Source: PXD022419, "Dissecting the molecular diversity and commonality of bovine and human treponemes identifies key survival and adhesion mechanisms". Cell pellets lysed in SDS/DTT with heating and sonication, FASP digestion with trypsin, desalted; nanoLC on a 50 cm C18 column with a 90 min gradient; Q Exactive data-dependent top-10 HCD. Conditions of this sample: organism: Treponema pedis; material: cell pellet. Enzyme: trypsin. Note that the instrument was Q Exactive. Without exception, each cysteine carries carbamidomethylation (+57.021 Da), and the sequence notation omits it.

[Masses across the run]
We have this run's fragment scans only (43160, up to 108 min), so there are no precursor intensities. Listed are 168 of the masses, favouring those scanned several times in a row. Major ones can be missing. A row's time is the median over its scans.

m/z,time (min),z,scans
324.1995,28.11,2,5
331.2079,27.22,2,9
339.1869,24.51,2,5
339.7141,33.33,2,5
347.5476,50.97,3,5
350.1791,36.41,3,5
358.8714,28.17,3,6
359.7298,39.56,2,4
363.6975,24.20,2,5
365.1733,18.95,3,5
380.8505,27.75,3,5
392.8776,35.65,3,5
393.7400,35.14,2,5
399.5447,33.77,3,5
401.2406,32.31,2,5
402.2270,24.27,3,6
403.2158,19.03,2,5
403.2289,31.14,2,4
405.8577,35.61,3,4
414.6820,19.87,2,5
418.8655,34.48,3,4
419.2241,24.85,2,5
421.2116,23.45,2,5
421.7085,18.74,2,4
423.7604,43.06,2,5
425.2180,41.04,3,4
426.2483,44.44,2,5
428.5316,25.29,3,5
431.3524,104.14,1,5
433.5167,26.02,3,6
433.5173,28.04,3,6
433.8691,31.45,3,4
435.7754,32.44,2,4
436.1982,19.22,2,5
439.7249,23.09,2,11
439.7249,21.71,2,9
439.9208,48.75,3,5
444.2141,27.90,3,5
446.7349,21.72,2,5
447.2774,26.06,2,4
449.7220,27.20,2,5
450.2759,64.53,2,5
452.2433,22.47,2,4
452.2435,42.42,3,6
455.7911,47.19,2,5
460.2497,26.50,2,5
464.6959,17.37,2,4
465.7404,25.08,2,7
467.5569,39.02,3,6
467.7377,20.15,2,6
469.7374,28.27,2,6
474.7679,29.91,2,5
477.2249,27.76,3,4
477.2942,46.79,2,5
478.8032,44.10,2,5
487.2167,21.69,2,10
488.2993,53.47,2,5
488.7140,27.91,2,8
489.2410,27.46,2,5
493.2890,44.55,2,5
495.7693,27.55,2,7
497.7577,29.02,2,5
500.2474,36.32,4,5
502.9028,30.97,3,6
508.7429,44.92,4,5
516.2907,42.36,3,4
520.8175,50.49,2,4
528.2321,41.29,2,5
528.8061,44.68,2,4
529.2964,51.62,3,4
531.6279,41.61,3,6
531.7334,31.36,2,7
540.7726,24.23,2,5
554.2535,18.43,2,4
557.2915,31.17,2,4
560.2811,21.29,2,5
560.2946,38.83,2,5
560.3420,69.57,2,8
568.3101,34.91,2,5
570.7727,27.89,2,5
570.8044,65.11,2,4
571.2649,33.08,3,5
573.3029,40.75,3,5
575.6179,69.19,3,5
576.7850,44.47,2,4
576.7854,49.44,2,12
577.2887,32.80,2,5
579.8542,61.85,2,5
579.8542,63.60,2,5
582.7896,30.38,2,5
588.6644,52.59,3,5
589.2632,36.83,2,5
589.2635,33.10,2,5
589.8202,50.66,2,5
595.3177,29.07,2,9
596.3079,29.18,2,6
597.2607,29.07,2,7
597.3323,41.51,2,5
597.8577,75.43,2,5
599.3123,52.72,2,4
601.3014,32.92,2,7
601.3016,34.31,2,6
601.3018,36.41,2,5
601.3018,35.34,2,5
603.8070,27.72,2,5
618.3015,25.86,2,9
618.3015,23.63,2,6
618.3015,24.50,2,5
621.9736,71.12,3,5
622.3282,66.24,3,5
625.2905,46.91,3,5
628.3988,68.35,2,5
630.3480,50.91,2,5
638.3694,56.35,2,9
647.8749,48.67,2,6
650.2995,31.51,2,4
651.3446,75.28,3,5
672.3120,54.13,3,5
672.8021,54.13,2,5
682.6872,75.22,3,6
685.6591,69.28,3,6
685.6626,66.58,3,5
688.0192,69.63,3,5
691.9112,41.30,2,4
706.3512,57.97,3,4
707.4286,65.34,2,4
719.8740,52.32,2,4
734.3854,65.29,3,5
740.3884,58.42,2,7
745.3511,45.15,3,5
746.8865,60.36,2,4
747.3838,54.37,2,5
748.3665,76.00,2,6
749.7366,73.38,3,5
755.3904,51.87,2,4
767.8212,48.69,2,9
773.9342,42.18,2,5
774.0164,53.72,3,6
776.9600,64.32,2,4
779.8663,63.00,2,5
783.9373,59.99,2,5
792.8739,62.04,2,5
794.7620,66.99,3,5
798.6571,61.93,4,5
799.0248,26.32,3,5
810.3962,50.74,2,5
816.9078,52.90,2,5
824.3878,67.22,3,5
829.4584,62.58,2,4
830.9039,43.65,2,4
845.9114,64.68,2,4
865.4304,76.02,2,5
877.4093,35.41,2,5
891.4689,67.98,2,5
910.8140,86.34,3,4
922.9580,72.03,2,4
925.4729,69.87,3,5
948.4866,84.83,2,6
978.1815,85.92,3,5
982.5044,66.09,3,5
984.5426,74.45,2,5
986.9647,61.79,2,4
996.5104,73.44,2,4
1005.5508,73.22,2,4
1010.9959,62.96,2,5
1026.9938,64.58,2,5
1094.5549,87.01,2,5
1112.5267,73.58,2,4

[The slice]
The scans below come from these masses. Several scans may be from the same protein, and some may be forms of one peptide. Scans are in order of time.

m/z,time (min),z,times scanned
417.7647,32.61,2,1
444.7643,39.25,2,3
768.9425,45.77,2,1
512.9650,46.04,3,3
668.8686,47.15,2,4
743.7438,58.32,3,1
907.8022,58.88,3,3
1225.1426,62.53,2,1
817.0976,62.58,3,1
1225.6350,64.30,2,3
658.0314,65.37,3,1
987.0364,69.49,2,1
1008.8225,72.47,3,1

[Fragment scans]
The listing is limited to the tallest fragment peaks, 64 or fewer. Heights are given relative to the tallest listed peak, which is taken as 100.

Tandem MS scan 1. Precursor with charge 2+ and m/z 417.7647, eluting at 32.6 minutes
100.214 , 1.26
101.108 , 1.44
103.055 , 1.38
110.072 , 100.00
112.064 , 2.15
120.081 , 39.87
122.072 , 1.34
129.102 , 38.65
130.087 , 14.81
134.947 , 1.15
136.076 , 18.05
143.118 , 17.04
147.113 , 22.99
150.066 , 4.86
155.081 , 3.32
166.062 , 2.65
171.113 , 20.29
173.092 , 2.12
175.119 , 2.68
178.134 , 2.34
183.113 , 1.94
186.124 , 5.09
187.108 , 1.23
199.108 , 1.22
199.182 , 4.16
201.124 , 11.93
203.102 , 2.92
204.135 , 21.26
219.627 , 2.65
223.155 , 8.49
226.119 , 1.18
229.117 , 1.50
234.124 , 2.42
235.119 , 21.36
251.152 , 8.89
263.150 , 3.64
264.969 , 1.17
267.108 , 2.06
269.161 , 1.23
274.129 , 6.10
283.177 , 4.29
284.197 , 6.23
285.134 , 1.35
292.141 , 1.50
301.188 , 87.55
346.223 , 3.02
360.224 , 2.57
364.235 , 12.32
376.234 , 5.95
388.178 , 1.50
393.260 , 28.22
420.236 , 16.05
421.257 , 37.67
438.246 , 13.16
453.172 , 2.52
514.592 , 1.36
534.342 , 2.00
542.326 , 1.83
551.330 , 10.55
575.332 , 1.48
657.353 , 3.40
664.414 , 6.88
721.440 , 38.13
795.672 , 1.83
Call: LGLLHPGK
Reliability: 99%
Ions assigned:
100.214 , 1.26 = ?
101.108 , 1.44 = immonium K
103.055 , 1.38 = ?
110.072 , 100.00 = immonium H
112.064 , 2.15 = ?
120.081 , 39.87 = ?
122.072 , 1.34 = ?
129.102 , 38.65 = y1-H2O
130.087 , 14.81 = y1-NH3
134.947 , 1.15 = ?
136.076 , 18.05 = ?
143.118 , 17.04 = a2
147.113 , 22.99 = y1
150.066 , 4.86 = ?
155.081 , 3.32 = internal-PG
166.062 , 2.65 = ?
171.113 , 20.29 = b2
173.092 , 2.12 = ?
175.119 , 2.68 = ?
178.134 , 2.34 = ?
183.113 , 1.94 = ?
186.124 , 5.09 = y2-H2O
187.108 , 1.23 = y2-NH3
199.108 , 1.22 = ?
199.182 , 4.16 = ?
201.124 , 11.93 = ?
203.102 , 2.92 = ?
204.135 , 21.26 = y2
219.627 , 2.65 = y4^2
223.155 , 8.49 = internal-LH-CO
226.119 , 1.18 = ?
229.117 , 1.50 = ?
234.124 , 2.42 = ?
235.119 , 21.36 = internal-HP
251.152 , 8.89 = internal-LH
263.150 , 3.64 = ?
264.969 , 1.17 = ?
267.108 , 2.06 = ?
269.161 , 1.23 = ?
274.129 , 6.10 = ?
283.177 , 4.29 = y3-H2O
284.197 , 6.23 = b3
285.134 , 1.35 = ?
292.141 , 1.50 = internal-HPG
301.188 , 87.55 = y3
346.223 , 3.02 = ?
360.224 , 2.57 = ?
364.235 , 12.32 = internal-LLH
376.234 , 5.95 = ?
388.178 , 1.50 = ?
393.260 , 28.22 = ?
420.236 , 16.05 = y4-H2O
421.257 , 37.67 = internal-GLLH
438.246 , 13.16 = y4
453.172 , 2.52 = ?
514.592 , 1.36 = ?
534.342 , 2.00 = b5
542.326 , 1.83 = ?
551.330 , 10.55 = y5
575.332 , 1.48 = ?
657.353 , 3.40 = ?
664.414 , 6.88 = y6
721.440 , 38.13 = y7
795.672 , 1.83 = ?

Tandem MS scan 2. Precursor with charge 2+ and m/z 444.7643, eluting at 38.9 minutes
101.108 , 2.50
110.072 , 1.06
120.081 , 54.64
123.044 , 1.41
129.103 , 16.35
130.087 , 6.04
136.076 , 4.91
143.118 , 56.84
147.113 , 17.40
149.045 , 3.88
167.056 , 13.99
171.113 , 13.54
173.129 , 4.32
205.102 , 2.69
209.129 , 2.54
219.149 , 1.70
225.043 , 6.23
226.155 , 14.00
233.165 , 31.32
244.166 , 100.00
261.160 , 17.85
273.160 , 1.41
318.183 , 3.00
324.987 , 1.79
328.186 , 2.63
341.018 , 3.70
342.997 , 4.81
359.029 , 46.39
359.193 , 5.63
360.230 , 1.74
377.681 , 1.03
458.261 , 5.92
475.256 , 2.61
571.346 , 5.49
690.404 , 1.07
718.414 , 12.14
Call: AVFIVDPK
Reliability: 99%
Ions assigned:
101.108 , 2.50 = immonium K
110.072 , 1.06 = ?
120.081 , 54.64 = immonium F
123.044 , 1.41 = ?
129.103 , 16.35 = y1-H2O
130.087 , 6.04 = y1-NH3
136.076 , 4.91 = ?
143.118 , 56.84 = a2
147.113 , 17.40 = y1
149.045 , 3.88 = ?
167.056 , 13.99 = ?
171.113 , 13.54 = b2
173.129 , 4.32 = ?
205.102 , 2.69 = ?
209.129 , 2.54 = ?
219.149 , 1.70 = ?
225.043 , 6.23 = ?
226.155 , 14.00 = y2-H2O
233.165 , 31.32 = internal-FI-CO
244.166 , 100.00 = y2
261.160 , 17.85 = internal-FI
273.160 , 1.41 = ?
318.183 , 3.00 = b3
324.987 , 1.79 = ?
328.186 , 2.63 = internal-IVD
341.018 , 3.70 = ?
342.997 , 4.81 = ?
359.029 , 46.39 = ?
359.193 , 5.63 = y3
360.230 , 1.74 = internal-VFI
377.681 , 1.03 = ?
458.261 , 5.92 = y4
475.256 , 2.61 = internal-FIVD
571.346 , 5.49 = y5
690.404 , 1.07 = ?
718.414 , 12.14 = y6

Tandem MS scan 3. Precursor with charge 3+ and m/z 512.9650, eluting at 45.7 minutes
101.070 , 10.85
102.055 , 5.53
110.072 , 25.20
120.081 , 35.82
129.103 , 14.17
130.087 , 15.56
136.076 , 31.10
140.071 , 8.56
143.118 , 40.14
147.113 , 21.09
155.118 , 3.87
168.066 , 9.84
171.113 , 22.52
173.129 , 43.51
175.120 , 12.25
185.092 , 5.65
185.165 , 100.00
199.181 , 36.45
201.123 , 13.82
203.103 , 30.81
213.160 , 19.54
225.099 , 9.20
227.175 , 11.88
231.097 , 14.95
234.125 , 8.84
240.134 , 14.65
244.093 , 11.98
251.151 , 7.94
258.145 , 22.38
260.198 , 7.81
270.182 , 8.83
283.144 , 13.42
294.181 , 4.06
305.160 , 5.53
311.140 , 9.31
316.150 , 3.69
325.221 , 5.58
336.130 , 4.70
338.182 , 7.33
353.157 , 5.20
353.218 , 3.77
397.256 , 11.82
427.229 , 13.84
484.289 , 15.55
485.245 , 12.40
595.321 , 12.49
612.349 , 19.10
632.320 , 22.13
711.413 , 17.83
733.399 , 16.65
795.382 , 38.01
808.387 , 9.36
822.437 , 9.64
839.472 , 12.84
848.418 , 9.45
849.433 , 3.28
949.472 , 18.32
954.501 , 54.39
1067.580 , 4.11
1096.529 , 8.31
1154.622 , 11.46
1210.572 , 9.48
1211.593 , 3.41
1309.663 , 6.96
Call: LVGLSIDQVQSHLK
Reliability: 99%
Ions assigned:
101.070 , 10.85 = immonium Q
102.055 , 5.53 = ?
110.072 , 25.20 = immonium H
120.081 , 35.82 = ?
129.103 , 14.17 = y1-H2O
130.087 , 15.56 = y1-NH3
136.076 , 31.10 = ?
140.071 , 8.56 = ?
143.118 , 40.14 = ?
147.113 , 21.09 = y1
155.118 , 3.87 = ?
168.066 , 9.84 = ?
171.113 , 22.52 = ?
173.129 , 43.51 = ?
175.120 , 12.25 = ?
185.092 , 5.65 = ?
185.165 , 100.00 = a2
199.181 , 36.45 = ?
201.123 , 13.82 = ?
203.103 , 30.81 = ?
213.160 , 19.54 = b2
225.099 , 9.20 = ?
227.175 , 11.88 = ?
231.097 , 14.95 = ?
234.125 , 8.84 = ?
240.134 , 14.65 = internal-GLS-H2O
244.093 , 11.98 = ?
251.151 , 7.94 = ?
258.145 , 22.38 = internal-GLS
260.198 , 7.81 = y2
270.182 , 8.83 = b3
283.144 , 13.42 = ?
294.181 , 4.06 = ?
305.160 , 5.53 = ?
311.140 , 9.31 = ?
316.150 , 3.69 = internal-SID
325.221 , 5.58 = ?
336.130 , 4.70 = ?
338.182 , 7.33 = internal-SHL
353.157 , 5.20 = internal-QSH
353.218 , 3.77 = ?
397.256 , 11.82 = y3
427.229 , 13.84 = ?
484.289 , 15.55 = y4
485.245 , 12.40 = ?
595.321 , 12.49 = y5-NH3
612.349 , 19.10 = y5
632.320 , 22.13 = ?
711.413 , 17.83 = y6
733.399 , 16.65 = ?
795.382 , 38.01 = ?
808.387 , 9.36 = ?
822.437 , 9.64 = ?
839.472 , 12.84 = y7
848.418 , 9.45 = ?
849.433 , 3.28 = ?
949.472 , 18.32 = ?
954.501 , 54.39 = y8
1067.580 , 4.11 = y9
1096.529 , 8.31 = ?
1154.622 , 11.46 = y10
1210.572 , 9.48 = ?
1211.593 , 3.41 = ?
1309.663 , 6.96 = ?

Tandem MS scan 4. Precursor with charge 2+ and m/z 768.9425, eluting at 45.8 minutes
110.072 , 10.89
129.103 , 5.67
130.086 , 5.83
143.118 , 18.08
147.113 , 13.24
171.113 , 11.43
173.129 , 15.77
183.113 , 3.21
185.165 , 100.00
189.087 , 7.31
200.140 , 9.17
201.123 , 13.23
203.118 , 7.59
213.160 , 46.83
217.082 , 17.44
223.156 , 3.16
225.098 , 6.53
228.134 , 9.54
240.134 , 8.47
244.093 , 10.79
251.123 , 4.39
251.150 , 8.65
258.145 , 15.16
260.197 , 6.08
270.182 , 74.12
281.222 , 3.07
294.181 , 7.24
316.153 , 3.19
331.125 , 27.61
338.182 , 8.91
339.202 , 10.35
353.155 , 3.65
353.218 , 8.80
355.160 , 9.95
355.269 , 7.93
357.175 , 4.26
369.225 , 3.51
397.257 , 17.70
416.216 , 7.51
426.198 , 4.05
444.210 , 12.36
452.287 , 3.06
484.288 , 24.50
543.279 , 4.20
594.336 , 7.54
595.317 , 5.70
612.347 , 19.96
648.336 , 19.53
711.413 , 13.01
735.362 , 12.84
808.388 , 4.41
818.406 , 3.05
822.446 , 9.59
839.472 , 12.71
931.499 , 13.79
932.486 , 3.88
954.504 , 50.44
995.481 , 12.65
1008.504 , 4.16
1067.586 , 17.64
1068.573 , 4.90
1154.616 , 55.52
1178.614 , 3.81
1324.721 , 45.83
Same neutral mass as scan 3, at another charge and at about the same time. Shared peaks include that scan's y3, y4, y5, y6, y7, y8, y9 and y10.
Call: LVGLSIDQVQSHLK
Reliability: 99%
Ions assigned:
110.072 , 10.89 = immonium H
129.103 , 5.67 = y1-H2O
130.086 , 5.83 = y1-NH3
143.118 , 18.08 = internal-GL-CO
147.113 , 13.24 = y1
171.113 , 11.43 = internal-GL
173.129 , 15.77 = internal-LS-CO
183.113 , 3.21 = internal-LS-H2O
185.165 , 100.00 = a2
189.087 , 7.31 = ?
200.140 , 9.17 = internal-QV-CO
201.123 , 13.23 = internal-LS
203.118 , 7.59 = ?
213.160 , 46.83 = b2
217.082 , 17.44 = ?
223.156 , 3.16 = internal-HL-CO
225.098 , 6.53 = internal-SH
228.134 , 9.54 = internal-QV
240.134 , 8.47 = internal-GLS-H2O
244.093 , 10.79 = internal-DQ
251.123 , 4.39 = ?
251.150 , 8.65 = internal-HL
258.145 , 15.16 = internal-GLS
260.197 , 6.08 = y2
270.182 , 74.12 = b3
281.222 , 3.07 = ?
294.181 , 7.24 = ?
316.153 , 3.19 = internal-SID
331.125 , 27.61 = ?
338.182 , 8.91 = internal-SHL
339.202 , 10.35 = ?
353.155 , 3.65 = internal-QSH
353.218 , 8.80 = ?
355.160 , 9.95 = ?
355.269 , 7.93 = ?
357.175 , 4.26 = internal-IDQ
369.225 , 3.51 = ?
397.257 , 17.70 = y3
416.216 , 7.51 = ?
426.198 , 4.05 = ?
444.210 , 12.36 = ?
452.287 , 3.06 = b5-H2O
484.288 , 24.50 = y4
543.279 , 4.20 = ?
594.336 , 7.54 = y5-H2O
595.317 , 5.70 = y5-NH3
612.347 , 19.96 = y5
648.336 , 19.53 = ?
711.413 , 13.01 = y6
735.362 , 12.84 = ?
808.388 , 4.41 = ?
818.406 , 3.05 = ?
822.446 , 9.59 = y7-NH3
839.472 , 12.71 = y7
931.499 , 13.79 = ?
932.486 , 3.88 = ?
954.504 , 50.44 = y8
995.481 , 12.65 = ?
1008.504 , 4.16 = ?
1067.586 , 17.64 = y9
1068.573 , 4.90 = ?
1154.616 , 55.52 = y10
1178.614 , 3.81 = ?
1324.721 , 45.83 = y12
Likely also present: SENLVLM[Oxidation]SPEQFK, 2+, precursor 769.38. Ions: b2 217.08, y2 294.18, b3 331.13, b4 444.21, b5 543.28, y5 648.34

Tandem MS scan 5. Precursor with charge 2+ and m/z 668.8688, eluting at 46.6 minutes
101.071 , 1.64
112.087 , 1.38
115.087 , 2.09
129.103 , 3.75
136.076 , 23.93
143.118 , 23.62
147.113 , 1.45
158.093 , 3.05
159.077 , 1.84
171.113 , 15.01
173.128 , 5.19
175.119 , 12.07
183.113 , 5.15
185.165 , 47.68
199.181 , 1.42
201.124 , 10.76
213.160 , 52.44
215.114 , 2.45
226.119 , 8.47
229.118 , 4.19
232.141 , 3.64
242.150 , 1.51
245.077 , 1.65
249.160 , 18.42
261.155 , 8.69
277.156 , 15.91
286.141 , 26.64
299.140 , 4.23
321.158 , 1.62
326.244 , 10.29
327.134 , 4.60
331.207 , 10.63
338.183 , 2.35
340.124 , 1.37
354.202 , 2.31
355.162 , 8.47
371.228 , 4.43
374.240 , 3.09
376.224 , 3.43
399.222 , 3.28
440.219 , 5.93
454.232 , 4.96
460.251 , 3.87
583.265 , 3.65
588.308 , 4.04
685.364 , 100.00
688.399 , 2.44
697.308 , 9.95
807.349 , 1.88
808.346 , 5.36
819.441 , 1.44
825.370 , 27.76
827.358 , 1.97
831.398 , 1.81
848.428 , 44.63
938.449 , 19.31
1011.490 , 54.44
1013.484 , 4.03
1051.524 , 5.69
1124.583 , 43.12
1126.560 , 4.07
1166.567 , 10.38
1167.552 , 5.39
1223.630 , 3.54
Call: LVIYYPQEVGR
Reliability: 99%
Ions assigned:
101.071 , 1.64 = immonium Q
112.087 , 1.38 = immonium R-NH3
115.087 , 2.09 = ?
129.103 , 3.75 = ?
136.076 , 23.93 = immonium Y
143.118 , 23.62 = ?
147.113 , 1.45 = ?
158.093 , 3.05 = y1-NH3
159.077 , 1.84 = ?
171.113 , 15.01 = ?
173.128 , 5.19 = ?
175.119 , 12.07 = y1
183.113 , 5.15 = ?
185.165 , 47.68 = a2
199.181 , 1.42 = ?
201.124 , 10.76 = internal-EV-CO
213.160 , 52.44 = b2
215.114 , 2.45 = y2-NH3
226.119 , 8.47 = internal-PQ
229.118 , 4.19 = internal-EV
232.141 , 3.64 = y2
242.150 , 1.51 = ?
245.077 , 1.65 = ?
249.160 , 18.42 = internal-IY-CO
261.155 , 8.69 = ?
277.156 , 15.91 = internal-IY
286.141 , 26.64 = internal-EVG
299.140 , 4.23 = internal-YY-CO
321.158 , 1.62 = ?
326.244 , 10.29 = b3
327.134 , 4.60 = internal-YY
331.207 , 10.63 = y3
338.183 , 2.35 = ?
340.124 , 1.37 = ?
354.202 , 2.31 = ?
355.162 , 8.47 = internal-PQE
371.228 , 4.43 = ?
374.240 , 3.09 = ?
376.224 , 3.43 = internal-VIY
399.222 , 3.28 = ?
440.219 , 5.93 = internal-IYY
454.232 , 4.96 = internal-PQEV
460.251 , 3.87 = y4
583.265 , 3.65 = ?
588.308 , 4.04 = y5
685.364 , 100.00 = y6
688.399 , 2.44 = ?
697.308 , 9.95 = ?
807.349 , 1.88 = ?
808.346 , 5.36 = ?
819.441 , 1.44 = ?
825.370 , 27.76 = ?
827.358 , 1.97 = ?
831.398 , 1.81 = y7-NH3
848.428 , 44.63 = y7
938.449 , 19.31 = ?
1011.490 , 54.44 = y8
1013.484 , 4.03 = ?
1051.524 , 5.69 = ?
1124.583 , 43.12 = y9
1126.560 , 4.07 = ?
1166.567 , 10.38 = ?
1167.552 , 5.39 = ?
1223.630 , 3.54 = y10

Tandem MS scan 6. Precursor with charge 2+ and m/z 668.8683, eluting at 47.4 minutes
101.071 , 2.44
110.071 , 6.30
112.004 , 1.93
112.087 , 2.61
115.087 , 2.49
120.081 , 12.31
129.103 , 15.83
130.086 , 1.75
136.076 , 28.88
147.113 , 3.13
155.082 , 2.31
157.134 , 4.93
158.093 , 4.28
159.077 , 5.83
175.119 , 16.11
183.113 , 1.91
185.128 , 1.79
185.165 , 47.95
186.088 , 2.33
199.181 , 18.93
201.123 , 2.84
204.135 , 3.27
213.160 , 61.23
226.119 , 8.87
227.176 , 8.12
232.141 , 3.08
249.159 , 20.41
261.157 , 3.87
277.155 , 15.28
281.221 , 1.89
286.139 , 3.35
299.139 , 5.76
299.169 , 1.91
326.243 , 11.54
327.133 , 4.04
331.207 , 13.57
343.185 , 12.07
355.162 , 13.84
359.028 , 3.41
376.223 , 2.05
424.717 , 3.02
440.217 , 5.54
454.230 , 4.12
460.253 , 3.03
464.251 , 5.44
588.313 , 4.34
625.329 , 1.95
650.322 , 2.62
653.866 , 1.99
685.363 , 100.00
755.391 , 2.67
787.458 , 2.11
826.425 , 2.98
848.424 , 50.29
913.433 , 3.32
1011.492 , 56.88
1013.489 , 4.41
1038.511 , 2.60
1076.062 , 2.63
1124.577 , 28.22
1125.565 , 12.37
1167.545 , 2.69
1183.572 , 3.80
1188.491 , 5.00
Same precursor as scan 5. Shared peaks include that scan's y2, y3, y4, y5, y6, y7, y8 and y9.
Call: LVIYYPQEVGR
Reliability: 99%
Ions assigned:
101.071 , 2.44 = immonium Q
110.071 , 6.30 = ?
112.004 , 1.93 = ?
112.087 , 2.61 = immonium R-NH3
115.087 , 2.49 = ?
120.081 , 12.31 = ?
129.103 , 15.83 = ?
130.086 , 1.75 = ?
136.076 , 28.88 = immonium Y
147.113 , 3.13 = ?
155.082 , 2.31 = ?
157.134 , 4.93 = ?
158.093 , 4.28 = y1-NH3
159.077 , 5.83 = ?
175.119 , 16.11 = y1
183.113 , 1.91 = ?
185.128 , 1.79 = ?
185.165 , 47.95 = a2
186.088 , 2.33 = ?
199.181 , 18.93 = ?
201.123 , 2.84 = ?
204.135 , 3.27 = ?
213.160 , 61.23 = b2
226.119 , 8.87 = internal-PQ
227.176 , 8.12 = ?
232.141 , 3.08 = y2
249.159 , 20.41 = internal-IY-CO
261.157 , 3.87 = ?
277.155 , 15.28 = internal-IY
281.221 , 1.89 = ?
286.139 , 3.35 = internal-EVG
299.139 , 5.76 = internal-YY-CO
299.169 , 1.91 = ?
326.243 , 11.54 = b3
327.133 , 4.04 = internal-YY
331.207 , 13.57 = y3
343.185 , 12.07 = y6^2
355.162 , 13.84 = internal-PQE
359.028 , 3.41 = ?
376.223 , 2.05 = internal-VIY
424.717 , 3.02 = y7^2
440.217 , 5.54 = internal-IYY
454.230 , 4.12 = internal-PQEV
460.253 , 3.03 = y4
464.251 , 5.44 = ?
588.313 , 4.34 = y5
625.329 , 1.95 = ?
650.322 , 2.62 = ?
653.866 , 1.99 = ?
685.363 , 100.00 = y6
755.391 , 2.67 = ?
787.458 , 2.11 = ?
826.425 , 2.98 = ?
848.424 , 50.29 = y7
913.433 , 3.32 = ?
1011.492 , 56.88 = y8
1013.489 , 4.41 = ?
1038.511 , 2.60 = ?
1076.062 , 2.63 = ?
1124.577 , 28.22 = y9
1125.565 , 12.37 = ?
1167.545 , 2.69 = ?
1183.572 , 3.80 = ?
1188.491 , 5.00 = ?

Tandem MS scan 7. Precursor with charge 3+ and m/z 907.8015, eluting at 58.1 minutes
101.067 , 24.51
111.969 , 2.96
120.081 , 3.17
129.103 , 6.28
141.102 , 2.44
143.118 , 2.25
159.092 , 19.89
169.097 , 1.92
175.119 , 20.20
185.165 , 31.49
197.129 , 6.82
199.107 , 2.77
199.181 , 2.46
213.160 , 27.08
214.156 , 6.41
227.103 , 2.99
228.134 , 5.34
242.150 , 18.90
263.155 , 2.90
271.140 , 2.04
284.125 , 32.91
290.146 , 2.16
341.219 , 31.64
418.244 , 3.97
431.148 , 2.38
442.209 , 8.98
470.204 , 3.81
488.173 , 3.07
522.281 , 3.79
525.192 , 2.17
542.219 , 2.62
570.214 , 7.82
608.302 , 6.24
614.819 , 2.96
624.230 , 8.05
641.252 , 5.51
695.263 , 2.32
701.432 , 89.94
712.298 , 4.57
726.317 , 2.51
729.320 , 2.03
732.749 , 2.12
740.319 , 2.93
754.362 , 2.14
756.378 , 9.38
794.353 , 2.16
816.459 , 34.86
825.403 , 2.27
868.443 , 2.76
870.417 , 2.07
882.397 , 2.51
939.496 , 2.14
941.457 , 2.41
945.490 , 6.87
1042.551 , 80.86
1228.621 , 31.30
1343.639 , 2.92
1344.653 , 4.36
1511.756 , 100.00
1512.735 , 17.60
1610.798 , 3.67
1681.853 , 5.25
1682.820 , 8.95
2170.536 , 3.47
Call: VLQISDNNGVAVPADWPEN[Deamidated]GLIKDR
Reliability: 99%
Ions assigned:
101.067 , 24.51 = ?
111.969 , 2.96 = ?
120.081 , 3.17 = ?
129.103 , 6.28 = ?
141.102 , 2.44 = internal-PA-CO
143.118 , 2.25 = ?
159.092 , 19.89 = immonium W
169.097 , 1.92 = internal-PA
175.119 , 20.20 = y1
185.165 , 31.49 = a2
197.129 , 6.82 = internal-VP
199.107 , 2.77 = internal-PE-CO
199.181 , 2.46 = ?
213.160 , 27.08 = b2
214.156 , 6.41 = internal-LQ-CO
227.103 , 2.99 = internal-PE
228.134 , 5.34 = internal-GVA
242.150 , 18.90 = internal-LQ
263.155 , 2.90 = ?
271.140 , 2.04 = internal-NGV
284.125 , 32.91 = internal-PAD
290.146 , 2.16 = y2
341.219 , 31.64 = b3
418.244 , 3.97 = y3
431.148 , 2.38 = internal-SDNN
442.209 , 8.98 = ?
470.204 , 3.81 = internal-PADW
488.173 , 3.07 = ?
522.281 , 3.79 = ?
525.192 , 2.17 = ?
542.219 , 2.62 = ?
570.214 , 7.82 = ?
608.302 , 6.24 = ?
614.819 , 2.96 = y10^2
624.230 , 8.05 = ?
641.252 , 5.51 = ?
695.263 , 2.32 = ?
701.432 , 89.94 = y6
712.298 , 4.57 = ?
726.317 , 2.51 = ?
729.320 , 2.03 = ?
732.749 , 2.12 = ?
740.319 , 2.93 = ?
754.362 , 2.14 = ?
756.378 , 9.38 = y13^2
794.353 , 2.16 = ?
816.459 , 34.86 = y7
825.403 , 2.27 = ?
868.443 , 2.76 = ?
870.417 , 2.07 = ?
882.397 , 2.51 = ?
939.496 , 2.14 = ?
941.457 , 2.41 = b9
945.490 , 6.87 = y8
1042.551 , 80.86 = y9
1228.621 , 31.30 = y10
1343.639 , 2.92 = y11
1344.653 , 4.36 = y11 M+1
1511.756 , 100.00 = y13
1512.735 , 17.60 = ?
1610.798 , 3.67 = y14
1681.853 , 5.25 = y15
1682.820 , 8.95 = ?
2170.536 , 3.47 = ?

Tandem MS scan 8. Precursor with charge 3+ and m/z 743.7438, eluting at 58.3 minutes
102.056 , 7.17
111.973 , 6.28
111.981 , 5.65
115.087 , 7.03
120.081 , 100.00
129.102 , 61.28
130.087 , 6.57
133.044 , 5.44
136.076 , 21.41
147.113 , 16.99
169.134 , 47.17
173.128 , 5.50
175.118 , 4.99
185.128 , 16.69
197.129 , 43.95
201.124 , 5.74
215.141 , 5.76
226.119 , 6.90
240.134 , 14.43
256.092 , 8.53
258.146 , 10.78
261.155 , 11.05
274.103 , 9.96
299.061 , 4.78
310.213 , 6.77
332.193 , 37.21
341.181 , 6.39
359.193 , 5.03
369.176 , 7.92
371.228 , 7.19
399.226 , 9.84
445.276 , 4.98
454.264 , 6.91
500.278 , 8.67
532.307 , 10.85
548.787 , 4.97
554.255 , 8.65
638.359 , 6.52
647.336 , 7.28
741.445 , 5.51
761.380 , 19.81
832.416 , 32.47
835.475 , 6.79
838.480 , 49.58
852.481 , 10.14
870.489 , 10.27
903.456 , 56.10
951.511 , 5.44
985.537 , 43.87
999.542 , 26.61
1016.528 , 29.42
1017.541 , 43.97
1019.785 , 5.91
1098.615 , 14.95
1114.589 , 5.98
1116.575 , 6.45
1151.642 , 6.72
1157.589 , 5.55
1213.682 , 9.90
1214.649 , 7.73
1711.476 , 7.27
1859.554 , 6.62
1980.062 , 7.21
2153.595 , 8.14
Call: EKLGVEITFPVIAANDSIANK
Reliability: 99%
Ions assigned:
102.056 , 7.17 = a1
111.973 , 6.28 = ?
111.981 , 5.65 = ?
115.087 , 7.03 = ?
120.081 , 100.00 = immonium F
129.102 , 61.28 = y1-H2O
130.087 , 6.57 = y1-NH3
133.044 , 5.44 = ?
136.076 , 21.41 = ?
147.113 , 16.99 = y1
169.134 , 47.17 = internal-PV-CO
173.128 , 5.50 = internal-SI-CO
175.118 , 4.99 = ?
185.128 , 16.69 = internal-IA
197.129 , 43.95 = internal-PV
201.124 , 5.74 = internal-SI
215.141 , 5.76 = internal-IT
226.119 , 6.90 = ?
240.134 , 14.43 = b2-H2O
256.092 , 8.53 = ?
258.146 , 10.78 = b2
261.155 , 11.05 = y2
274.103 , 9.96 = ?
299.061 , 4.78 = ?
310.213 , 6.77 = internal-PVI
332.193 , 37.21 = y3
341.181 , 6.39 = ?
359.193 , 5.03 = ?
369.176 , 7.92 = ?
371.228 , 7.19 = b3
399.226 , 9.84 = internal-LGVE
445.276 , 4.98 = y4
454.264 , 6.91 = ?
500.278 , 8.67 = b9-H2O^2
532.307 , 10.85 = y5
548.787 , 4.97 = ?
554.255 , 8.65 = ?
638.359 , 6.52 = b6-H2O
647.336 , 7.28 = y6
741.445 , 5.51 = ?
761.380 , 19.81 = y7
832.416 , 32.47 = y8
835.475 , 6.79 = ?
838.480 , 49.58 = ?
852.481 , 10.14 = b8-H2O
870.489 , 10.27 = b8
903.456 , 56.10 = y9
951.511 , 5.44 = ?
985.537 , 43.87 = ?
999.542 , 26.61 = b9-H2O
1016.528 , 29.42 = y10
1017.541 , 43.97 = ?
1019.785 , 5.91 = ?
1098.615 , 14.95 = ?
1114.589 , 5.98 = ?
1116.575 , 6.45 = ?
1151.642 , 6.72 = ?
1157.589 , 5.55 = ?
1213.682 , 9.90 = b11
1214.649 , 7.73 = ?
1711.476 , 7.27 = ?
1859.554 , 6.62 = ?
1980.062 , 7.21 = ?
2153.595 , 8.14 = ?

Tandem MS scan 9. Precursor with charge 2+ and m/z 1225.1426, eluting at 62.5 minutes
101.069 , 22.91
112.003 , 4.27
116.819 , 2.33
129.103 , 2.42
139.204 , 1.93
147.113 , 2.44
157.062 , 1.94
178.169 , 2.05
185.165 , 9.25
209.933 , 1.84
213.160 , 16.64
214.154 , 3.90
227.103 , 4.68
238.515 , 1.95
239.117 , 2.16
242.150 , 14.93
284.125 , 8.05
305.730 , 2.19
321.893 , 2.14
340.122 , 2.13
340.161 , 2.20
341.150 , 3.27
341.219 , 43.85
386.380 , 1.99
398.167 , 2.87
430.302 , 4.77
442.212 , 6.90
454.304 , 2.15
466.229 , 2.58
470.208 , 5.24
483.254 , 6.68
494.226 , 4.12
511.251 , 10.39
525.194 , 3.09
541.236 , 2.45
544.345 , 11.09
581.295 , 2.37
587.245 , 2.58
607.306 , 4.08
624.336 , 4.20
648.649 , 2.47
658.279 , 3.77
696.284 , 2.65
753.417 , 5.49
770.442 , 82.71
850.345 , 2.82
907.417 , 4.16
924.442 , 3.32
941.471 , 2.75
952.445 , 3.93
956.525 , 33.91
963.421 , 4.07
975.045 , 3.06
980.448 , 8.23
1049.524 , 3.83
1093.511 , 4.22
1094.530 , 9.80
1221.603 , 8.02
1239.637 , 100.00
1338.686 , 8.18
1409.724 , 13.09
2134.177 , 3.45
Relative to scan 7, this peptide measures about 272.11 Da lighter. Recurring here: that scan's b2, b3 and b9. Shifted by that mass: scan 7's y7 to 544.35 (y5 here), y9 to 770.44 (y7 here), y10 to 956.53 (y8 here), y13 to 1239.64 (y11 here), y15 to 1409.72 (y13 here).
Call: VLQISDNNGVAVPADWPENGLIK
Reliability: 99%
Ions assigned:
101.069 , 22.91 = ?
112.003 , 4.27 = ?
116.819 , 2.33 = ?
129.103 , 2.42 = y1-H2O
139.204 , 1.93 = ?
147.113 , 2.44 = y1
157.062 , 1.94 = ?
178.169 , 2.05 = ?
185.165 , 9.25 = a2
209.933 , 1.84 = ?
213.160 , 16.64 = b2
214.154 , 3.90 = internal-LQ-CO
227.103 , 4.68 = internal-PE
238.515 , 1.95 = ?
239.117 , 2.16 = ?
242.150 , 14.93 = internal-LQ
284.125 , 8.05 = internal-PAD
305.730 , 2.19 = ?
321.893 , 2.14 = ?
340.122 , 2.13 = ?
340.161 , 2.20 = ?
341.150 , 3.27 = ?
341.219 , 43.85 = b3
386.380 , 1.99 = ?
398.167 , 2.87 = internal-PENG
430.302 , 4.77 = y4
442.212 , 6.90 = ?
454.304 , 2.15 = b4
466.229 , 2.58 = ?
470.208 , 5.24 = ?
483.254 , 6.68 = ?
494.226 , 4.12 = ?
511.251 , 10.39 = internal-PENGL
525.194 , 3.09 = ?
541.236 , 2.45 = ?
544.345 , 11.09 = y5
581.295 , 2.37 = ?
587.245 , 2.58 = ?
607.306 , 4.08 = ?
624.336 , 4.20 = internal-PENGLI
648.649 , 2.47 = ?
658.279 , 3.77 = ?
696.284 , 2.65 = ?
753.417 , 5.49 = y7-NH3
770.442 , 82.71 = y7
850.345 , 2.82 = ?
907.417 , 4.16 = ?
924.442 , 3.32 = b9-NH3
941.471 , 2.75 = b9
952.445 , 3.93 = ?
956.525 , 33.91 = y8
963.421 , 4.07 = ?
975.045 , 3.06 = ?
980.448 , 8.23 = ?
1049.524 , 3.83 = ?
1093.511 , 4.22 = ?
1094.530 , 9.80 = ?
1221.603 , 8.02 = ?
1239.637 , 100.00 = y11
1338.686 , 8.18 = ?
1409.724 , 13.09 = y13
2134.177 , 3.45 = ?

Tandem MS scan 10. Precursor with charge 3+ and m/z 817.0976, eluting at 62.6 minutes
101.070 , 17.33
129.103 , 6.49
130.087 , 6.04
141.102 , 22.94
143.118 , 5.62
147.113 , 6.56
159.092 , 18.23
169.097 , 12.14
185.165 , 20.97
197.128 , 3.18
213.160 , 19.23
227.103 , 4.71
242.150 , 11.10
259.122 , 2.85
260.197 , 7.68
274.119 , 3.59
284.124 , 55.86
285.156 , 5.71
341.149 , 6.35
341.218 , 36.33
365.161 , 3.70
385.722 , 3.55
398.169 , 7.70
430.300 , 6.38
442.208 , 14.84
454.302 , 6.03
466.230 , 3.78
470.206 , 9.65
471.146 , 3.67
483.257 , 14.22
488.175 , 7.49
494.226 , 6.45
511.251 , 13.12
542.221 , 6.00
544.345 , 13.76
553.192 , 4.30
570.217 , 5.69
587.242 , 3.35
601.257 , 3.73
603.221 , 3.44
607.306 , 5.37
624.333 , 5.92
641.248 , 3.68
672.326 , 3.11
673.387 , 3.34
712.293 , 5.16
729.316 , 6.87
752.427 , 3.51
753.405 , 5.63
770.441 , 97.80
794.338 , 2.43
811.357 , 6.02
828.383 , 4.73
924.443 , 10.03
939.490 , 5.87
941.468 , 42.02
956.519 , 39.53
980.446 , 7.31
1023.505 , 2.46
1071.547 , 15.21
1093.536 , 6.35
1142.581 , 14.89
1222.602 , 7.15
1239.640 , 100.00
Same neutral mass as scan 9, at another charge and at about the same time. Shared peaks include that scan's b4, b9, y1, y4, y5, y7, y8 and y11.
Call: VLQISDNNGVAVPADWPENGLIK
Reliability: 99%
Ions assigned:
101.070 , 17.33 = immonium Q
129.103 , 6.49 = y1-H2O
130.087 , 6.04 = y1-NH3
141.102 , 22.94 = internal-PA-CO
143.118 , 5.62 = ?
147.113 , 6.56 = y1
159.092 , 18.23 = immonium W
169.097 , 12.14 = internal-PA
185.165 , 20.97 = a2
197.128 , 3.18 = internal-VP
213.160 , 19.23 = b2
227.103 , 4.71 = internal-PE
242.150 , 11.10 = internal-LQ
259.122 , 2.85 = ?
260.197 , 7.68 = y2
274.119 , 3.59 = ?
284.124 , 55.86 = internal-PAD
285.156 , 5.71 = internal-NGL
341.149 , 6.35 = ?
341.218 , 36.33 = b3
365.161 , 3.70 = ?
385.722 , 3.55 = y7^2
398.169 , 7.70 = internal-PENG
430.300 , 6.38 = y4
442.208 , 14.84 = ?
454.302 , 6.03 = b4
466.230 , 3.78 = ?
470.206 , 9.65 = internal-PADW
471.146 , 3.67 = ?
483.257 , 14.22 = ?
488.175 , 7.49 = ?
494.226 , 6.45 = ?
511.251 , 13.12 = internal-PENGL
542.221 , 6.00 = ?
544.345 , 13.76 = y5
553.192 , 4.30 = ?
570.217 , 5.69 = ?
587.242 , 3.35 = ?
601.257 , 3.73 = ?
603.221 , 3.44 = ?
607.306 , 5.37 = ?
624.333 , 5.92 = internal-PENGLI
641.248 , 3.68 = ?
672.326 , 3.11 = ?
673.387 , 3.34 = y6
712.293 , 5.16 = ?
729.316 , 6.87 = ?
752.427 , 3.51 = y7-H2O
753.405 , 5.63 = ?
770.441 , 97.80 = y7
794.338 , 2.43 = ?
811.357 , 6.02 = ?
828.383 , 4.73 = ?
924.443 , 10.03 = b9-NH3
939.490 , 5.87 = y8-NH3
941.468 , 42.02 = b9
956.519 , 39.53 = y8
980.446 , 7.31 = ?
1023.505 , 2.46 = b10-NH3
1071.547 , 15.21 = y9
1093.536 , 6.35 = ?
1142.581 , 14.89 = y10
1222.602 , 7.15 = y11-NH3
1239.640 , 100.00 = y11

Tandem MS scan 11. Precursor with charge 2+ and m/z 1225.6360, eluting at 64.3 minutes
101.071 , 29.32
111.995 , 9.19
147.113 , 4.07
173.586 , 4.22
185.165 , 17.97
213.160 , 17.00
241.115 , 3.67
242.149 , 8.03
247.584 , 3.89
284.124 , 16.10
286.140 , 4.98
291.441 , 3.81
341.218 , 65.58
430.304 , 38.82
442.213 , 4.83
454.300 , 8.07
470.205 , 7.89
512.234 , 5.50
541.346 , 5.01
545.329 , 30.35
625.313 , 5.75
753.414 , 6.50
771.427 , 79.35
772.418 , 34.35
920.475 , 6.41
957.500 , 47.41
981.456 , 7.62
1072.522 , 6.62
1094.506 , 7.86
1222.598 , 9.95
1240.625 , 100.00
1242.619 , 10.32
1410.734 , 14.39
Compared with scan 10, this peptide measures about 0.99 Da heavier. Recurring here: that scan's b2, b3, b4, y1 and y4. Shifted by that mass: that scan's y5 to 545.33, y7 to 771.43, y8 to 957.50, y9 to 1072.52, y11 to 1240.63.
Call: VLQISDNNGVAVPADWPEN[Deamidated]GLIK
Reliability: 99%
Ions assigned:
101.071 , 29.32 = immonium Q
111.995 , 9.19 = ?
147.113 , 4.07 = y1
173.586 , 4.22 = ?
185.165 , 17.97 = a2
213.160 , 17.00 = b2
241.115 , 3.67 = ?
242.149 , 8.03 = internal-LQ
247.584 , 3.89 = ?
284.124 , 16.10 = internal-PAD
286.140 , 4.98 = internal-N[Deamidated]GL
291.441 , 3.81 = ?
341.218 , 65.58 = b3
430.304 , 38.82 = y4
442.213 , 4.83 = ?
454.300 , 8.07 = b4
470.205 , 7.89 = internal-PADW
512.234 , 5.50 = internal-PEN[Deamidated]GL
541.346 , 5.01 = ?
545.329 , 30.35 = y5
625.313 , 5.75 = ?
753.414 , 6.50 = y7-H2O
771.427 , 79.35 = y7
772.418 , 34.35 = ?
920.475 , 6.41 = ?
957.500 , 47.41 = y8
981.456 , 7.62 = ?
1072.522 , 6.62 = y9
1094.506 , 7.86 = ?
1222.598 , 9.95 = y11-H2O
1240.625 , 100.00 = y11
1242.619 , 10.32 = ?
1410.734 , 14.39 = y13

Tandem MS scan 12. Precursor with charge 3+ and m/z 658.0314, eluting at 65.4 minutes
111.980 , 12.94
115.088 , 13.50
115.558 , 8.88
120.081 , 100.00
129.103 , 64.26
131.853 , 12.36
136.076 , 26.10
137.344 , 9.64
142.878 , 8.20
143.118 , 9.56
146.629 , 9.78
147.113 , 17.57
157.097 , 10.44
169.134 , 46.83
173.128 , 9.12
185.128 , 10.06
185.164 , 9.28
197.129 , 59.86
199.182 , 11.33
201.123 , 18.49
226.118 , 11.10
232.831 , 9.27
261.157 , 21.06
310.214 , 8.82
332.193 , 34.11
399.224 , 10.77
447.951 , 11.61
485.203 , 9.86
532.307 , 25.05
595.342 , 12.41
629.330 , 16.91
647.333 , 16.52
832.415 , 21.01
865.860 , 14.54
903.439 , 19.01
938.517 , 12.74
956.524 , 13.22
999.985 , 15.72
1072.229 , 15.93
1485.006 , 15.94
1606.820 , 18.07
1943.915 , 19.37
Relative to scan 8, this peptide measures about 257.14 Da lighter. The peaks in common include that scan's y1, y2, y3, y5, y6, y8 and y9.
Call: LGVEITFPVIAANDSIANK
Reliability: 90%
Ions assigned:
111.980 , 12.94 = ?
115.088 , 13.50 = ?
115.558 , 8.88 = ?
120.081 , 100.00 = immonium F
129.103 , 64.26 = y1-H2O
131.853 , 12.36 = ?
136.076 , 26.10 = ?
137.344 , 9.64 = ?
142.878 , 8.20 = ?
143.118 , 9.56 = a2
146.629 , 9.78 = ?
147.113 , 17.57 = y1
157.097 , 10.44 = ?
169.134 , 46.83 = ?
173.128 , 9.12 = ?
185.128 , 10.06 = ?
185.164 , 9.28 = ?
197.129 , 59.86 = ?
199.182 , 11.33 = ?
201.123 , 18.49 = ?
226.118 , 11.10 = ?
232.831 , 9.27 = ?
261.157 , 21.06 = y2
310.214 , 8.82 = internal-PVI
332.193 , 34.11 = y3
399.224 , 10.77 = b4
447.951 , 11.61 = ?
485.203 , 9.86 = ?
532.307 , 25.05 = y5
595.342 , 12.41 = b6-H2O
629.330 , 16.91 = y6-H2O
647.333 , 16.52 = y6
832.415 , 21.01 = y8
865.860 , 14.54 = ?
903.439 , 19.01 = y9
938.517 , 12.74 = b9-H2O
956.524 , 13.22 = ?
999.985 , 15.72 = ?
1072.229 , 15.93 = ?
1485.006 , 15.94 = ?
1606.820 , 18.07 = ?
1943.915 , 19.37 = ?

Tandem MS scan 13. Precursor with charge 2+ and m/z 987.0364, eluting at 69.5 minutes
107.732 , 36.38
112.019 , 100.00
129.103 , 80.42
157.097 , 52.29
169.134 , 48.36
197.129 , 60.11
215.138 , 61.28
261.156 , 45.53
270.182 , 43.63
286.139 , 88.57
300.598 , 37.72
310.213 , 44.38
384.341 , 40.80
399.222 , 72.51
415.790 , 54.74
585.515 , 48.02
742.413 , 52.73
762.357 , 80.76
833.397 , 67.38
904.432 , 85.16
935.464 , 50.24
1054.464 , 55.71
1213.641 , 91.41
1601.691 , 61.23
Relative to scan 12, this peptide measures about 0.99 Da heavier. The peaks in common include that scan's b4 and y2. Shifted by that mass: that scan's y8 to 833.40, y9 to 904.43.
Call: LGVEITFPVIAAN[Deamidated]DSIANK
Reliability: 65%
Other contenders: LGVEITFPVIAANDSIAN[Deamidated]K (15%)
Ions assigned (first sequence):
107.732 , 36.38 = ?
112.019 , 100.00 = ?
129.103 , 80.42 = y1-H2O
157.097 , 52.29 = ?
169.134 , 48.36 = ?
197.129 , 60.11 = ?
215.138 , 61.28 = ?
261.156 , 45.53 = y2
270.182 , 43.63 = b3
286.139 , 88.57 = internal-GVE
300.598 , 37.72 = ?
310.213 , 44.38 = internal-PVI
384.341 , 40.80 = ?
399.222 , 72.51 = b4
415.790 , 54.74 = ?
585.515 , 48.02 = ?
742.413 , 52.73 = b7-H2O
762.357 , 80.76 = y7
833.397 , 67.38 = y8
904.432 , 85.16 = y9
935.464 , 50.24 = ?
1054.464 , 55.71 = ?
1213.641 , 91.41 = y12
1601.691 , 61.23 = ?

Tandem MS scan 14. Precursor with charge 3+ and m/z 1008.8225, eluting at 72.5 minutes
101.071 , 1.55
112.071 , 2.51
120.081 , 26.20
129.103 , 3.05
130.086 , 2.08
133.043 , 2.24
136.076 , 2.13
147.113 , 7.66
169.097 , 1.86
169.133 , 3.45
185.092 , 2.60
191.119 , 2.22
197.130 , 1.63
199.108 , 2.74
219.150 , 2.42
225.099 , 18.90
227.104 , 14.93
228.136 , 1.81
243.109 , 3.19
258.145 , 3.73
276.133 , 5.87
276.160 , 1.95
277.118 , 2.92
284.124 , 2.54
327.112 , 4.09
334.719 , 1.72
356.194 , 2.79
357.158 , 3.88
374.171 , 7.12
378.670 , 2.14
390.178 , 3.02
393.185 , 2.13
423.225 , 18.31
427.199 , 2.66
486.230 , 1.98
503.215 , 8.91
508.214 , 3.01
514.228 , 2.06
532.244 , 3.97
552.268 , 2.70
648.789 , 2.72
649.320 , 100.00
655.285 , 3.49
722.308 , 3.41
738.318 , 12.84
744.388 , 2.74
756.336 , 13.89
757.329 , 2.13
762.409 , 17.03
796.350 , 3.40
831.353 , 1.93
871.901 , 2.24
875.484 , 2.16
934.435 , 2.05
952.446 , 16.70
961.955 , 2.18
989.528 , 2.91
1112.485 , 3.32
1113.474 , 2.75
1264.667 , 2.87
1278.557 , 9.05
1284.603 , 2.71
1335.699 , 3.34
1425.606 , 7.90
Call: SHPADFTPVCTTEFVAFQNLLPEFEK
Reliability: 99%
Ions assigned:
101.071 , 1.55 = immonium Q
112.071 , 2.51 = ?
120.081 , 26.20 = immonium F
129.103 , 3.05 = y1-H2O
130.086 , 2.08 = y1-NH3
133.043 , 2.24 = immonium C(cam)
136.076 , 2.13 = ?
147.113 , 7.66 = y1
169.097 , 1.86 = internal-PA
169.133 , 3.45 = internal-PV-CO
185.092 , 2.60 = ?
191.119 , 2.22 = ?
197.130 , 1.63 = internal-PV
199.108 , 2.74 = internal-TP
219.150 , 2.42 = ?
225.099 , 18.90 = b2
227.104 , 14.93 = internal-PE
228.136 , 1.81 = internal-NL
243.109 , 3.19 = internal-QN
258.145 , 3.73 = y2-H2O
276.133 , 5.87 = internal-FQ
276.160 , 1.95 = y2
277.118 , 2.92 = internal-EF
284.124 , 2.54 = internal-PAD
327.112 , 4.09 = ?
334.719 , 1.72 = ?
356.194 , 2.79 = internal-QNL
357.158 , 3.88 = internal-PVC
374.171 , 7.12 = internal-PEF
378.670 , 2.14 = b7^2
390.178 , 3.02 = internal-FQN
393.185 , 2.13 = b4
423.225 , 18.31 = y3
427.199 , 2.66 = b8^2
486.230 , 1.98 = ?
503.215 , 8.91 = internal-PEFE
508.214 , 3.01 = b5
514.228 , 2.06 = ?
532.244 , 3.97 = internal-PADFT
552.268 , 2.70 = y4
648.789 , 2.72 = b12-H2O^2
649.320 , 100.00 = y5
655.285 , 3.49 = b6
722.308 , 3.41 = b13^2
738.318 , 12.84 = b7-H2O
744.388 , 2.74 = y6-H2O
756.336 , 13.89 = b7
757.329 , 2.13 = ?
762.409 , 17.03 = y6
796.350 , 3.40 = ?
831.353 , 1.93 = ?
871.901 , 2.24 = b16-H2O^2
875.484 , 2.16 = y7
934.435 , 2.05 = b9-H2O
952.446 , 16.70 = b9
961.955 , 2.18 = ?
989.528 , 2.91 = y8
1112.485 , 3.32 = b10
1113.474 , 2.75 = ?
1264.667 , 2.87 = y10
1278.557 , 9.05 = ?
1284.603 , 2.71 = ?
1335.699 , 3.34 = y11
1425.606 , 7.90 = b13-H2O

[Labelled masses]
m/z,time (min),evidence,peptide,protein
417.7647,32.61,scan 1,LGLLHPGK,Peroxiredoxin (S6A545)
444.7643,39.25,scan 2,AVFIVDPK,Peroxiredoxin (S6A545)
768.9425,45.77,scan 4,LVGLSIDQVQSHLK,Peroxiredoxin (S6A545)
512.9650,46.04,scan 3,LVGLSIDQVQSHLK,Peroxiredoxin (S6A545)
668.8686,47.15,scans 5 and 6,LVIYYPQEVGR,Peroxiredoxin (S6A545)
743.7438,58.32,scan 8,EKLGVEITFPVIAANDSIANK,Peroxiredoxin (S6A545)
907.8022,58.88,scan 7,VLQISDNNGVAVPADWPEN[Deamidated]GLIKDR,Peroxiredoxin (S6A545)
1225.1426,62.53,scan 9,VLQISDNNGVAVPADWPENGLIK,Peroxiredoxin (S6A545)
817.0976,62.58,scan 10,VLQISDNNGVAVPADWPENGLIK,Peroxiredoxin (S6A545)
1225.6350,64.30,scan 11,VLQISDNNGVAVPADWPEN[Deamidated]GLIK,Peroxiredoxin (S6A545)
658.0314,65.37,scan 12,LGVEITFPVIAANDSIANK,Peroxiredoxin (S6A545)
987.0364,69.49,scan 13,LGVEITFPVIAAN[Deamidated]DSIANK (uncertain),"Peroxiredoxin (S6A545), if the peptide is right"
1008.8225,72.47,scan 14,SHPADFTPVCTTEFVAFQNLLPEFEK,Peroxiredoxin (S6A545)

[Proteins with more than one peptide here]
- Scans 1, 2, 3, 4, 5, 6, 7, 8, 9, 10, 11, 12 and 14: 9 peptides of Peroxiredoxin (TPE_2589, S6A545, Treponema pedis). These scans cover residues 58-83, 88-101, 108-136, 143-150, 155-165 and 176-200 of its 232 residues. Scan 13 may belong here too.